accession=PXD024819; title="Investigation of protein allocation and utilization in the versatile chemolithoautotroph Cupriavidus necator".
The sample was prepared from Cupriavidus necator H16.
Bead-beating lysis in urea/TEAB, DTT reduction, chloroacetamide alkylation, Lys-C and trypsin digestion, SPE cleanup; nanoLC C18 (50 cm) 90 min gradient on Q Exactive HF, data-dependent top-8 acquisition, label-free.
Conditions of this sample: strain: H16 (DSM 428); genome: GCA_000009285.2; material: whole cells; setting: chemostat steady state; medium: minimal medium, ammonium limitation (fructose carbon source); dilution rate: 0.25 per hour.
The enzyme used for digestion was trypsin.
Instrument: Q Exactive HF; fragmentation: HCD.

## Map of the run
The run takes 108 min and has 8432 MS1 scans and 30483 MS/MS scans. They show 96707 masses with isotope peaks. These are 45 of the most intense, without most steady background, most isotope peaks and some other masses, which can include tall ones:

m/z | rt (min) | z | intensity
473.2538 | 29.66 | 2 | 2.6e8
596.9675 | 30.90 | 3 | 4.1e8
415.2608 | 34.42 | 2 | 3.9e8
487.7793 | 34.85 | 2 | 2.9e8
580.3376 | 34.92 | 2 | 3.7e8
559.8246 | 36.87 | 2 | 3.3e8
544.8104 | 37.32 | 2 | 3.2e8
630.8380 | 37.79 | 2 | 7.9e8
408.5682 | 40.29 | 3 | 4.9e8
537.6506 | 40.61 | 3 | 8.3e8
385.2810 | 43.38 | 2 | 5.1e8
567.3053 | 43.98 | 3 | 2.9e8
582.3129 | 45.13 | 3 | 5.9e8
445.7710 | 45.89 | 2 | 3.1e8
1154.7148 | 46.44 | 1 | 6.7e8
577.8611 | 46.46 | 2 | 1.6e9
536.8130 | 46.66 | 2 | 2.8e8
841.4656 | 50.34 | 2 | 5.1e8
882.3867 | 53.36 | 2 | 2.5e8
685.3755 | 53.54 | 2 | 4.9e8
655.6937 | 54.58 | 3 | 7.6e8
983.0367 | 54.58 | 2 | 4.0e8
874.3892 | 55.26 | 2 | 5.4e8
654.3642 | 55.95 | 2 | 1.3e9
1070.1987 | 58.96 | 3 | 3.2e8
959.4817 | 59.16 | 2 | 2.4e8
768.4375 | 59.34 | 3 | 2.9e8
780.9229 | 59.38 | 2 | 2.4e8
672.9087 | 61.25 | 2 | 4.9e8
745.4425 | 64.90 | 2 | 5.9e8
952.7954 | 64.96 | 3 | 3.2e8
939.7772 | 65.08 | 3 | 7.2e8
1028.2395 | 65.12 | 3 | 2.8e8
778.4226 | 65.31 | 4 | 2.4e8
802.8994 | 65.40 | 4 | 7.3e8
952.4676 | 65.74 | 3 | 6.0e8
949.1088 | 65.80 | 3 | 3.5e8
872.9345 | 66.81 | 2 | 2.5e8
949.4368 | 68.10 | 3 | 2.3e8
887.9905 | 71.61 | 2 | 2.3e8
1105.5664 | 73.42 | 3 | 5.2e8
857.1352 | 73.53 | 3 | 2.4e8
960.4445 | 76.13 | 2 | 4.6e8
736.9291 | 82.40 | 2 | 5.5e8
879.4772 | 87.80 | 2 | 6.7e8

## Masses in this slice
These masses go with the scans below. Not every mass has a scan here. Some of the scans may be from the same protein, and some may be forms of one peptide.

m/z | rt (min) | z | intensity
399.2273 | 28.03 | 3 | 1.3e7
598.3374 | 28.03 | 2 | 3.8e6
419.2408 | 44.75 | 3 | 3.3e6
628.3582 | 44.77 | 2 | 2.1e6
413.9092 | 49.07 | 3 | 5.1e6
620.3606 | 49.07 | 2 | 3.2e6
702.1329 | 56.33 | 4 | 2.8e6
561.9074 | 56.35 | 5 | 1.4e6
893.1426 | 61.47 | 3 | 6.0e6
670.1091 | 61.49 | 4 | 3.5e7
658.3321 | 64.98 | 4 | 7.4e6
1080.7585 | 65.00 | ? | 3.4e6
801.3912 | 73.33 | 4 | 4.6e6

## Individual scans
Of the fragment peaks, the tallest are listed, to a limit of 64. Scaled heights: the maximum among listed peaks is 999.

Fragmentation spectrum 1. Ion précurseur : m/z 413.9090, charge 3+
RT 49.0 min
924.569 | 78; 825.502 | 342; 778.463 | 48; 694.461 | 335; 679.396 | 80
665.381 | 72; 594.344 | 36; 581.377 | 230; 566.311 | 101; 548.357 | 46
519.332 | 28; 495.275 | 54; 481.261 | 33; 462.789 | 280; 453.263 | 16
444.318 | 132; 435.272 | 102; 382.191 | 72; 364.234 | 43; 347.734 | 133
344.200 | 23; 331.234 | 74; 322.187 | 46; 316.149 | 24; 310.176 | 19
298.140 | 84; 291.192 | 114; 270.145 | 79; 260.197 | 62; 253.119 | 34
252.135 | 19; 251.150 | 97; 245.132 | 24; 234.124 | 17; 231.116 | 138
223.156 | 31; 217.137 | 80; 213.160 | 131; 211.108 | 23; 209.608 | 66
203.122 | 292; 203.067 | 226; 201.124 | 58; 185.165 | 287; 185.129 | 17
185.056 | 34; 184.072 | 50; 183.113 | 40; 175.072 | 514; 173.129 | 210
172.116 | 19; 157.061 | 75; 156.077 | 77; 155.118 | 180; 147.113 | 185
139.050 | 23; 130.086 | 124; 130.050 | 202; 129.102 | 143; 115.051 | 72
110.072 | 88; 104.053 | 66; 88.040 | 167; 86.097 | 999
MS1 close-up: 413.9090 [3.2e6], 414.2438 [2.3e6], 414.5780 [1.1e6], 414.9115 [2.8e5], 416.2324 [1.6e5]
Marked peaks: 147.11 [y1], 260.20 [y2], 331.23 [y3], 444.32 [y4], 581.38 [y5], 291.19 [y5++], 694.46 [y6], 347.73 [y6++], 825.50 [y7], 924.57 [y8], 462.79 [y8++], 519.33 [y9++], 203.07 [b2], 316.15 [b3], 129.10 [y1-H2O], 130.09 [y1-NH3], 185.06 [b2-H2O], 298.14 [b3-H2O], 88.04 [a1], 175.07 [a2], 173.13 [int SI-CO], 183.11 [int SI-H2O], 185.13 [int LA], 185.17 [int IV-CO], 201.12 [int SI], 203.12 [int VM-CO], 213.16 [int IV], 217.14 [int ML-CO], 223.16 [int LH-CO], 231.12 [int VM], 245.13 [int ML], 251.15 [int LH], 322.19 [int HLA], 344.20 [int IVM], 364.23 [int LHL], 382.19 [int MLH], 435.27 [int LHLA], 481.26 [int VMLH], 495.28 [int MLHL], 86.10 [Imm-L/I], 104.05 [Imm-M], 110.07 [Imm-H]
Top hit: DSIVMLHLALK 99%
Source protein: Sulfate adenylyltransferase subunit 2 (cysD, Q0K7E9)

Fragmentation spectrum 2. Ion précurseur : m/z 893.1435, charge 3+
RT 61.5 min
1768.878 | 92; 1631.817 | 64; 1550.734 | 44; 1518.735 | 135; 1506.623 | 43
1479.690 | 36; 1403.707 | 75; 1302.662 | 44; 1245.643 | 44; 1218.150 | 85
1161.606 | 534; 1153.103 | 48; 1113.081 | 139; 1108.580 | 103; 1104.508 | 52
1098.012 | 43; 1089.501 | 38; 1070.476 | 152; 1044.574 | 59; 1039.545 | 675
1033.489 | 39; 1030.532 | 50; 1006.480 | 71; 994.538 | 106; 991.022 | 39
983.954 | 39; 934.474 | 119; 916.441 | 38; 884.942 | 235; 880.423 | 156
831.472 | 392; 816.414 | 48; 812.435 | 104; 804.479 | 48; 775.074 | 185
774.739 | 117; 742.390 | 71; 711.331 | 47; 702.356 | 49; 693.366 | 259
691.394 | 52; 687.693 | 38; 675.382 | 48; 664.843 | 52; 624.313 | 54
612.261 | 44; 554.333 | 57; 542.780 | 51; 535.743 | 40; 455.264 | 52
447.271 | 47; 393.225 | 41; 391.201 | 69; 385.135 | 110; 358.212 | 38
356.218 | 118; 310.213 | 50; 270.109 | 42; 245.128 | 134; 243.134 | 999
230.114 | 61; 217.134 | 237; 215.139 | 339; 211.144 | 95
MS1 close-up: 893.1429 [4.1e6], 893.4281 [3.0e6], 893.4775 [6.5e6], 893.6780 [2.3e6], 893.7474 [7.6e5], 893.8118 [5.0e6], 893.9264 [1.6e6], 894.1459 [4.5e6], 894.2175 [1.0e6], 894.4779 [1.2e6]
Marked peaks: 393.23 [y3], 831.47 [y7], 994.54 [y8], 1108.58 [y9], 1245.64 [y10], 1302.66 [y11], 1403.71 [y12], 702.36 [y12++], 1518.74 [y13], 1631.82 [y14], 816.41 [y14++], 1768.88 [y15], 884.94 [y15++], 934.47 [y16++], 991.02 [y17++], 1039.55 [y18++], 1113.08 [y19++], 1161.61 [y20++], 774.74 [y20+++], 1218.15 [y21++], 812.44 [y21+++], 243.13 [b2], 356.22 [b3], 1030.53 [y18-H2O++], 1153.10 [y20-NH3++], 215.14 [a2], 211.14 [int LP], 217.13 [int PF-CO], 245.13 [int PF], 310.21 [int PLV], 358.21 [int LPF], 447.27 [int PLVH], 455.26 [int LPFP], 554.33 [int PFPLV], 675.38 [int PLVHID], 691.39 [int PFPLVH], 775.07 [y20+++ isotope]
Top hit: IELPFPLVHIDTGHNYPEVIAFR 99%
Source protein: Sulfate adenylyltransferase subunit 2 (cysD, Q0K7E9)

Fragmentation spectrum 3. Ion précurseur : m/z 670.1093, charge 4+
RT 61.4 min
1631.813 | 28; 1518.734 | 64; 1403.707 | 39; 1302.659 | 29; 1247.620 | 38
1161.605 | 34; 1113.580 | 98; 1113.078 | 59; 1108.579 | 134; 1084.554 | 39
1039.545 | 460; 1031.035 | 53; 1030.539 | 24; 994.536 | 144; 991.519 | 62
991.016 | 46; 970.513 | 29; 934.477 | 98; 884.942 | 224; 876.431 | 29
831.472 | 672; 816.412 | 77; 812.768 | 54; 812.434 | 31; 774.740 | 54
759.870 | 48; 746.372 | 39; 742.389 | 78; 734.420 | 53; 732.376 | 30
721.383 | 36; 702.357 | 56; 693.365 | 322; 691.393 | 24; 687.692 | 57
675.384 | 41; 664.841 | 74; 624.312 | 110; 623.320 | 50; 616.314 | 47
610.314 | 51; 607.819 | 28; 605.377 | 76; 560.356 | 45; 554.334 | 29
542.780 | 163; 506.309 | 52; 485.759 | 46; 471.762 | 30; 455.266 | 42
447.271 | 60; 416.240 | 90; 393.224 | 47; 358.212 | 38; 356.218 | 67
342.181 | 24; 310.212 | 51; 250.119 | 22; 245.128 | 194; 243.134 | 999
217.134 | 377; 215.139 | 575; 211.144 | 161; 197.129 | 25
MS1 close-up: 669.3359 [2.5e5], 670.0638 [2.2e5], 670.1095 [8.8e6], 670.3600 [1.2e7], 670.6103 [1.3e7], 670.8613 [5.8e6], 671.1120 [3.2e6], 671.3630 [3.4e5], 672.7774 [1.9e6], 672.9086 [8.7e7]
The same neutral mass as scan 2, in a different charge state and at about the same time. The peaks in common include that scan's y15++, y16++, y17++, y18++, y19++, y20++, y20+++ and y21+++.
Marked peaks: 393.22 [y3], 506.31 [y4], 605.38 [y5], 734.42 [y6], 831.47 [y7], 416.24 [y7++], 994.54 [y8], 1108.58 [y9], 623.32 [y10++], 1302.66 [y11], 1403.71 [y12], 702.36 [y12++], 1518.73 [y13], 759.87 [y13++], 1631.81 [y14], 816.41 [y14++], 884.94 [y15++], 934.48 [y16++], 991.02 [y17++], 1039.55 [y18++], 693.37 [y18+++], 1113.08 [y19++], 742.39 [y19+++], 1161.61 [y20++], 774.74 [y20+++], 812.43 [y21+++], 243.13 [b2], 356.22 [b3], 876.43 [y15-NH3++], 1030.54 [y18-H2O++], 1031.04 [y18-NH3++], 215.14 [a2], 211.14 [int LP], 217.13 [int PF-CO], 245.13 [int PF], 310.21 [int PLV], 342.18 [int PFP], 358.21 [int LPF], 447.27 [int PLVH], 455.27 [int LPFP], 554.33 [int PFPLV], 560.36 [int PLVHI], 675.38 [int PLVHID], 691.39 [int PFPLVH], 812.77 [y21+++ isotope], 991.52 [y17++ isotope], 1113.58 [y19++ isotope]
Top hit: IELPFPLVHIDTGHNYPEVIAFR 99%
Source protein: Sulfate adenylyltransferase subunit 2 (cysD, Q0K7E9)

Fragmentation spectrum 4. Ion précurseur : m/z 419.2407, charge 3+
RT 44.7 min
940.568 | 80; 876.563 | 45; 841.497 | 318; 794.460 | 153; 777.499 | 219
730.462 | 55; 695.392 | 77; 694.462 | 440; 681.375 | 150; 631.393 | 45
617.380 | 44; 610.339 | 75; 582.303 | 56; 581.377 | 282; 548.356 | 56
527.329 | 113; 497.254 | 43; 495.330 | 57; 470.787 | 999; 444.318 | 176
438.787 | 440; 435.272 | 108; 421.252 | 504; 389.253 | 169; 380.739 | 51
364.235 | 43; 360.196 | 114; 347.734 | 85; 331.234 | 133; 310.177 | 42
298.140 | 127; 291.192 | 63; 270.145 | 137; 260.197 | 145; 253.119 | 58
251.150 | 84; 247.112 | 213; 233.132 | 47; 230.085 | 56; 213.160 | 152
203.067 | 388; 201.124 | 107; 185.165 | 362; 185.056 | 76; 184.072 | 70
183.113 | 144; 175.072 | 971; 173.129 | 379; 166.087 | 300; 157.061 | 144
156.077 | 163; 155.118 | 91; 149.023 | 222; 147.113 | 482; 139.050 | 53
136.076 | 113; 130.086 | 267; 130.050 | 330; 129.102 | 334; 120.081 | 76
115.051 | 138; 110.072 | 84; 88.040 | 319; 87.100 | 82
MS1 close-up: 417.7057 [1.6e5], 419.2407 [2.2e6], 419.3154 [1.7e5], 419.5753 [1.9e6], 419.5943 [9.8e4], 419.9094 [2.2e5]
Compared with scan 1, the neutral mass is about 16.00 Da heavier. The peaks in common include that scan's y1, y2, y3, y4, y5, y5++, y6 and y6++. Shifted by that mass, divided by the ion's charge: scan 1's y7 to 841.50, y8 to 940.57, y8++ to 470.79, y9++ to 527.33.
Marked peaks: 147.11 [y1], 260.20 [y2], 331.23 [y3], 444.32 [y4], 581.38 [y5], 291.19 [y5++], 694.46 [y6], 347.73 [y6++], 841.50 [y7], 421.25 [y7++], 940.57 [y8], 470.79 [y8++], 527.33 [y9++], 203.07 [b2], 129.10 [y1-H2O], 130.09 [y1-NH3], 777.50 [y7-CH4SO], 389.25 [y7-CH4SO++], 876.56 [y8-CH4SO], 438.79 [y8-CH4SO++], 495.33 [y9-CH4SO++], 185.06 [b2-H2O], 298.14 [b3-H2O], 88.04 [a1], 175.07 [a2], 173.13 [int SI-CO], 183.11 [int SI-H2O], 185.17 [int IV-CO], 201.12 [int SI], 213.16 [int IV], 247.11 [int VM[+15.9949]], 251.15 [int LH], 360.20 [int IVM[+15.9949]], 364.24 [int LHL], 435.27 [int LHLA], 497.25 [int VM[+15.9949]LH], 110.07 [Imm-H]
Top hit: DSIVM[+15.9949]LHLALK 99%
Source protein: Sulfate adenylyltransferase subunit 2 (cysD, Q0K7E9)

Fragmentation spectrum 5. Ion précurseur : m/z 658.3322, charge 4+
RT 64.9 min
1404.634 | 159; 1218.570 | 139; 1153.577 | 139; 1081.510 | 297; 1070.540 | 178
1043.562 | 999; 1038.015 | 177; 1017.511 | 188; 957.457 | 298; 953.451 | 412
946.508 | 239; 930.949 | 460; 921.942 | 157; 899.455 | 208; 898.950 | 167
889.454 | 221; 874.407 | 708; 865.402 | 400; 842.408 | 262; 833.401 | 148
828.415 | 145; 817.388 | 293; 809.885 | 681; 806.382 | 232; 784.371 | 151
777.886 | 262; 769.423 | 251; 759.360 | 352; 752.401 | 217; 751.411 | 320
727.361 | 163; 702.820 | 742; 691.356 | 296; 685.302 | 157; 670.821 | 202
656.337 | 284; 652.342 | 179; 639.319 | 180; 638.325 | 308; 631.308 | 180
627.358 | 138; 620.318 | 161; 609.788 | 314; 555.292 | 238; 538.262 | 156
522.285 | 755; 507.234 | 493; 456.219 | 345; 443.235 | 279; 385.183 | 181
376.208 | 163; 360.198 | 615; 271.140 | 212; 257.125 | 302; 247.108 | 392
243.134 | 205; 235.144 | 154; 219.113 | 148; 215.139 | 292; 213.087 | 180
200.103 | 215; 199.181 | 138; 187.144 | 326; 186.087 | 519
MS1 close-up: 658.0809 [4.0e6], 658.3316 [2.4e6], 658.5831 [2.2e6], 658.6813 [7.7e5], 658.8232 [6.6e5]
Marked peaks: 360.20 [y4], 507.23 [y5], 620.32 [y6], 691.36 [y7], 806.38 [y8], 953.45 [y9], 1081.51 [y10], 1218.57 [y11], 609.79 [y11++], 1404.63 [y13], 702.82 [y13++], 759.36 [y14++], 809.89 [y15++], 874.41 [y16++], 930.95 [y17++], 1038.02 [y19++], 186.09 [b2], 257.13 [b3], 385.18 [b4], 456.22 [b5], 555.29 [b6], 656.34 [b7], 769.42 [b8], 443.24 [y5-CH4SO], 627.36 [y7-CH4SO], 889.45 [y9-CH4SO], 1017.51 [y10-CH4SO], 670.82 [y13-CH4SO++], 727.36 [y14-CH4SO++], 777.89 [y15-CH4SO++], 842.41 [y16-CH4SO++], 865.40 [y16-H2O++], 898.95 [y17-CH4SO++], 921.94 [y17-H2O++], 538.26 [b6-NH3], 638.33 [b7-H2O], 751.41 [b8-H2O], 752.40 [b8-NH3], 187.14 [int TL-CO], 200.10 [int AQ], 215.14 [int TL], 243.13 [int LE], 271.14 [int AAQ], 899.46 [y17-CH4SO++ isotope]
Top hit: NAAQAVTLLETIGEHQFDALM[+15.9949]GGAR isolated at M+1 99%
Source protein: Sulfate adenylyltransferase subunit 2 (cysD, Q0K7E9)

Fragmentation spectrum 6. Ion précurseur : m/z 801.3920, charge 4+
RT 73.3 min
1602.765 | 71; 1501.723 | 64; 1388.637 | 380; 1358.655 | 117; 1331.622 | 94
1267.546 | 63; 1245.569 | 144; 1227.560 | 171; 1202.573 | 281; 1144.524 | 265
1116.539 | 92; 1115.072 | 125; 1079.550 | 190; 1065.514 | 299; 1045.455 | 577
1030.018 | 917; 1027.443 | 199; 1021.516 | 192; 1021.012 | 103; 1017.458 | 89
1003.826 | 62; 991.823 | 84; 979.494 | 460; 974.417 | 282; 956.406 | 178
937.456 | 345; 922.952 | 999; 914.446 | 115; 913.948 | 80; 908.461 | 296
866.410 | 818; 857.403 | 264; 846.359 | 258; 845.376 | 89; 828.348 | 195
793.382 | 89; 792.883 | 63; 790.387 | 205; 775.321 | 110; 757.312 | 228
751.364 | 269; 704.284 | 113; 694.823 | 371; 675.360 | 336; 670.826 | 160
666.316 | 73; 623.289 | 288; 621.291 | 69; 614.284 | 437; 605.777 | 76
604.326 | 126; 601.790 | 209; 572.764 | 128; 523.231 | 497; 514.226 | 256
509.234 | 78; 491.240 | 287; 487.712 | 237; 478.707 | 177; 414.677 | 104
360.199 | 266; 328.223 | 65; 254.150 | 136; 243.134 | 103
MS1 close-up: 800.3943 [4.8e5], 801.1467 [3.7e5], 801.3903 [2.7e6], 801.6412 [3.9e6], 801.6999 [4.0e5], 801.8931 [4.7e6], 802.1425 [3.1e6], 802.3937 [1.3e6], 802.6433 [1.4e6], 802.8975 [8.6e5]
Marked peaks: 360.20 [y4], 491.24 [y5], 604.33 [y6], 675.36 [y7], 790.39 [y8], 937.46 [y9], 1065.51 [y10], 1202.57 [y11], 601.79 [y11++], 1331.62 [y12], 666.32 [y12++], 1388.64 [y13], 694.82 [y13++], 1501.72 [y14], 751.36 [y14++], 1602.77 [y15], 866.41 [y16++], 922.95 [y17++], 979.49 [y18++], 1030.02 [y19++], 1079.55 [y20++], 1115.07 [y21++], 704.28 [b6], 775.32 [b7], 846.36 [b8], 974.42 [b9], 487.71 [b9++], 1045.46 [b10], 523.23 [b10++], 1144.52 [b11], 572.76 [b11++], 1245.57 [b12], 623.29 [b12++], 1358.66 [b13], 792.88 [y15-H2O++], 793.38 [y15-NH3++], 857.40 [y16-H2O++], 913.95 [y17-H2O++], 914.45 [y17-NH3++], 1021.01 [y19-H2O++], 757.31 [b7-H2O], 828.35 [b8-H2O], 414.68 [b8-H2O++], 956.41 [b9-H2O], 478.71 [b9-H2O++], 1027.44 [b10-H2O], 514.23 [b10-H2O++], 1227.56 [b12-H2O], 614.28 [b12-H2O++], 670.83 [b13-H2O++], 1017.46 [a10], 243.13 [int LE], 328.22 [int TLL], 1021.52 [y19-H2O++ isotope]
Top hit: ETDSRN[+0.9840]AAQAVTLLETIGEHQFDALMGGAR 95%
Source protein: Sulfate adenylyltransferase subunit 2 (cysD, Q0K7E9)

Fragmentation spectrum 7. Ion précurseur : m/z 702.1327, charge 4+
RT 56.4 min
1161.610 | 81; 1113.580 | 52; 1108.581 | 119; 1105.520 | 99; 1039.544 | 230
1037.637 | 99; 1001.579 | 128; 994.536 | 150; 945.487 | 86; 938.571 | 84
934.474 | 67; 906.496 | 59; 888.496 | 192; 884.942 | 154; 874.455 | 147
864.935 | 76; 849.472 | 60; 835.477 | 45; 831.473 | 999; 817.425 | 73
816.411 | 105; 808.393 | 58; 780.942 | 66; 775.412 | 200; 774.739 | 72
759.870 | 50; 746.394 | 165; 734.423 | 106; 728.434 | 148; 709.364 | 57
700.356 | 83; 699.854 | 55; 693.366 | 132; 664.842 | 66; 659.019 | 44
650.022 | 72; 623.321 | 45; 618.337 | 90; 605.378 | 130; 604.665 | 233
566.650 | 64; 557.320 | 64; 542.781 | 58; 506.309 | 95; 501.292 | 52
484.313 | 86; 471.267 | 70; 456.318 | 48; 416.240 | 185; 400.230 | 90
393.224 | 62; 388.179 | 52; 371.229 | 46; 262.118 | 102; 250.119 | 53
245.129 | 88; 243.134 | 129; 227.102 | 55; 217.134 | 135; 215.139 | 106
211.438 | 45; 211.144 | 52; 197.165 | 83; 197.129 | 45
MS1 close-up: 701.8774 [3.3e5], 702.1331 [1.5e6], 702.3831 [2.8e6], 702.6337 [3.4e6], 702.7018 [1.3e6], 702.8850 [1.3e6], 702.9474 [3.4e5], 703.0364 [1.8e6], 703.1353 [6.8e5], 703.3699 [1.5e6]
Against scan 2, this peptide measures about 128.09 Da heavier. Recurring here: that scan's y8, y9, y14++, y15++, y16++, y18++, y20++ and y20+++. Shifted by that mass: scan 2's b2 to 371.23 (b3 here), b3 to 484.31 (b4 here).
Marked peaks: 393.22 [y3], 506.31 [y4], 605.38 [y5], 734.42 [y6], 831.47 [y7], 416.24 [y7++], 994.54 [y8], 1108.58 [y9], 623.32 [y10++], 759.87 [y13++], 816.41 [y14++], 884.94 [y15++], 934.47 [y16++], 1039.54 [y18++], 693.37 [y18+++], 1161.61 [y20++], 774.74 [y20+++], 371.23 [b3], 484.31 [b4], 728.43 [b6], 938.57 [b8], 1037.64 [b9], 780.94 [b14++], 849.47 [b15++], 566.65 [b15+++], 906.50 [b16++], 604.67 [b16+++], 659.02 [b17+++], 456.32 [a4], 211.14 [int LP], 215.14 [int IE-CO], 217.13 [int PF-CO], 227.10 [int PE], 243.13 [int IE], 245.13 [int PF]
Top hit: KIELPFPLVHIDTGHNYPEVIAFR 99%
Source protein: Sulfate adenylyltransferase subunit 2 (cysD, Q0K7E9)
Likely also present: RFDVSAVLIC[+57.0215]AGAGAFAPQR [z=3] - 400.23 [y3], 471.27 [y4], 618.34 [y5], 746.39 [y7], 775.41 [b7], 874.46 [y9], 888.50 [b8], 945.49 [y10], 1001.58 [b9], 1105.52 [y11]

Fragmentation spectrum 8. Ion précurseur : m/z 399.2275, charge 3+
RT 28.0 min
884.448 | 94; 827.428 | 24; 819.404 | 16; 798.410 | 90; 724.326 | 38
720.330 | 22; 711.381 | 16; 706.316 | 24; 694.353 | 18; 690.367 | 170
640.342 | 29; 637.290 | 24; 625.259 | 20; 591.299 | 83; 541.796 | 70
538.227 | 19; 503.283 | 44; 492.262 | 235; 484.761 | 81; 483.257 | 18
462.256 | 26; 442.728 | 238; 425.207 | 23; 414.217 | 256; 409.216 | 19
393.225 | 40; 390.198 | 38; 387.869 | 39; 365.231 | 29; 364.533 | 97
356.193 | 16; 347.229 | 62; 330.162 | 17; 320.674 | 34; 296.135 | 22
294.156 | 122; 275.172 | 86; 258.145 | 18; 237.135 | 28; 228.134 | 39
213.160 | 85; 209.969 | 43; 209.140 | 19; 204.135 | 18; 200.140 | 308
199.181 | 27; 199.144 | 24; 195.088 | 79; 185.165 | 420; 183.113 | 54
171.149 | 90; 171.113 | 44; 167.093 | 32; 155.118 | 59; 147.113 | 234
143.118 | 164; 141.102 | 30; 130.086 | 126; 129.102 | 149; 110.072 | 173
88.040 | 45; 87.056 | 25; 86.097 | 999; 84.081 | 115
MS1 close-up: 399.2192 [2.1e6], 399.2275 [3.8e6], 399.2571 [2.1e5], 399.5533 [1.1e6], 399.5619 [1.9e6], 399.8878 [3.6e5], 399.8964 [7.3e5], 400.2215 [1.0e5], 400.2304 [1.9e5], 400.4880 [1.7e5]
Marked peaks: 147.11 [y1], 347.23 [y3], 462.26 [y4], 591.30 [y5], 690.37 [y6], 827.43 [y7], 414.22 [y7++], 884.45 [y8], 442.73 [y8++], 492.26 [y9++], 541.80 [y10++], 213.16 [b2], 129.10 [y1-H2O], 130.09 [y1-NH3], 483.26 [y9-H2O++], 185.17 [a2], 393.23 [precursor-H2O+++], 167.09 [int GH-CO], 171.15 [int VV-CO], 195.09 [int GH], 199.14 [int VV], 209.14 [int HV-CO], 237.14 [int HV], 294.16 [int VGH], 84.08 [Imm-K-NH3], 86.10 [Imm-L/I], 88.04 [Imm-D], 110.07 [Imm-H]
Top hit: LVVGHVEDSIK 99%
Source protein: Sulfate adenylyltransferase subunit 2 (cysD, Q0K7E9)
Likely also present: NIGISAHIDAGK [z=3] - 204.14 [y2], 228.13 [b2], 275.17 [y3], 390.20 [y4], 503.28 [y5], 640.34 [y6], 711.38 [y7], 798.41 [y8]

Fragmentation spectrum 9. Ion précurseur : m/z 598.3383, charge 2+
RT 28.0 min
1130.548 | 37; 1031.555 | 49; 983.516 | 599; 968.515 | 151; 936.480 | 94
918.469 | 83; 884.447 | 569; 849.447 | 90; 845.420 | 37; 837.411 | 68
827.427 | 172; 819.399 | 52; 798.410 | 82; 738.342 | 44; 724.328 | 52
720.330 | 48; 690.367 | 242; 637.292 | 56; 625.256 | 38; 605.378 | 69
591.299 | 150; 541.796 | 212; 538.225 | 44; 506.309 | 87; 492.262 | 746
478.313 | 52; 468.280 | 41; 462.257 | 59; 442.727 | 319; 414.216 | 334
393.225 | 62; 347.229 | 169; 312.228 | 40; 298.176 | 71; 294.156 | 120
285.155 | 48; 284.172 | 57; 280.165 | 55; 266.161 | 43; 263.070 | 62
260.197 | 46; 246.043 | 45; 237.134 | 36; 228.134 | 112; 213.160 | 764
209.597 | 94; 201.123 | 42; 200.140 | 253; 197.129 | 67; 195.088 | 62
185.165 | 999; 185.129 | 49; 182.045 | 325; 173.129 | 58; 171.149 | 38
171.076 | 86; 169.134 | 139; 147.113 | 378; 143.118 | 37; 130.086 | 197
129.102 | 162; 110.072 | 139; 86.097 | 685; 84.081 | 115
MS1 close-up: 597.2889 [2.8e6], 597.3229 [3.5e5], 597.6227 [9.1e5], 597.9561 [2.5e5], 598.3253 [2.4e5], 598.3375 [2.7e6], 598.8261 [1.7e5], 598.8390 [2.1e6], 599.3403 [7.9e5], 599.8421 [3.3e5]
The same neutral mass as scan 8, in a different charge state and at about the same time. The peaks in common include that scan's y5, y6, y7, y7++, y8, y8++, y9++ and y10++.
Marked peaks: 147.11 [y1], 260.20 [y2], 347.23 [y3], 462.26 [y4], 591.30 [y5], 690.37 [y6], 827.43 [y7], 414.22 [y7++], 884.45 [y8], 442.73 [y8++], 983.52 [y9], 492.26 [y9++], 541.80 [y10++], 213.16 [b2], 312.23 [b3], 506.31 [b5], 605.38 [b6], 849.45 [b8], 936.48 [b9], 129.10 [y1-H2O], 130.09 [y1-NH3], 918.47 [b9-H2O], 1031.56 [b10-H2O], 185.17 [a2], 478.31 [a5], 173.13 [int SI-CO], 195.09 [int GH], 201.12 [int SI], 237.13 [int HV], 294.16 [int VGH], 393.23 [int VVGH], 84.08 [Imm-K-NH3], 86.10 [Imm-L/I], 110.07 [Imm-H]
Top hit: LVVGHVEDSIK 99%
Source protein: Sulfate adenylyltransferase subunit 2 (cysD, Q0K7E9)

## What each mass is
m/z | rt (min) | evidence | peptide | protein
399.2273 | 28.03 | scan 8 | LVVGHVEDSIK | cysD
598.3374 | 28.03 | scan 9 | LVVGHVEDSIK | cysD
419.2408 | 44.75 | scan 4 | DSIVM[+15.9949]LHLALK | cysD
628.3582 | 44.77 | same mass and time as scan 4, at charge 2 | DSIVM[+15.9949]LHLALK | cysD
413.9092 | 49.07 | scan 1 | DSIVMLHLALK | cysD
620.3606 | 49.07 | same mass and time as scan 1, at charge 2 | DSIVMLHLALK | cysD
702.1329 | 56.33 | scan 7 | KIELPFPLVHIDTGHNYPEVIAFR | cysD
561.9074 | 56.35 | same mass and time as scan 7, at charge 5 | KIELPFPLVHIDTGHNYPEVIAFR | cysD
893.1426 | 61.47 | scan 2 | IELPFPLVHIDTGHNYPEVIAFR | cysD
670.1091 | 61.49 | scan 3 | IELPFPLVHIDTGHNYPEVIAFR | cysD
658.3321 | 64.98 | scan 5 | NAAQAVTLLETIGEHQFDALM[+15.9949]GGAR isolated at M+1 | cysD
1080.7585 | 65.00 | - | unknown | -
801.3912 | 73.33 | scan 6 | ETDSRN[+0.9840]AAQAVTLLETIGEHQFDALMGGAR | cysD

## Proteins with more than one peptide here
- Scans 1, 2, 3, 4, 5, 6, 7, 8 and 9: 6 peptides of Sulfate adenylyltransferase subunit 2 (cysD, Q0K7E9). These scans cover residues 55-65, 73-96, 107-117 and 126-155 of its 321 residues.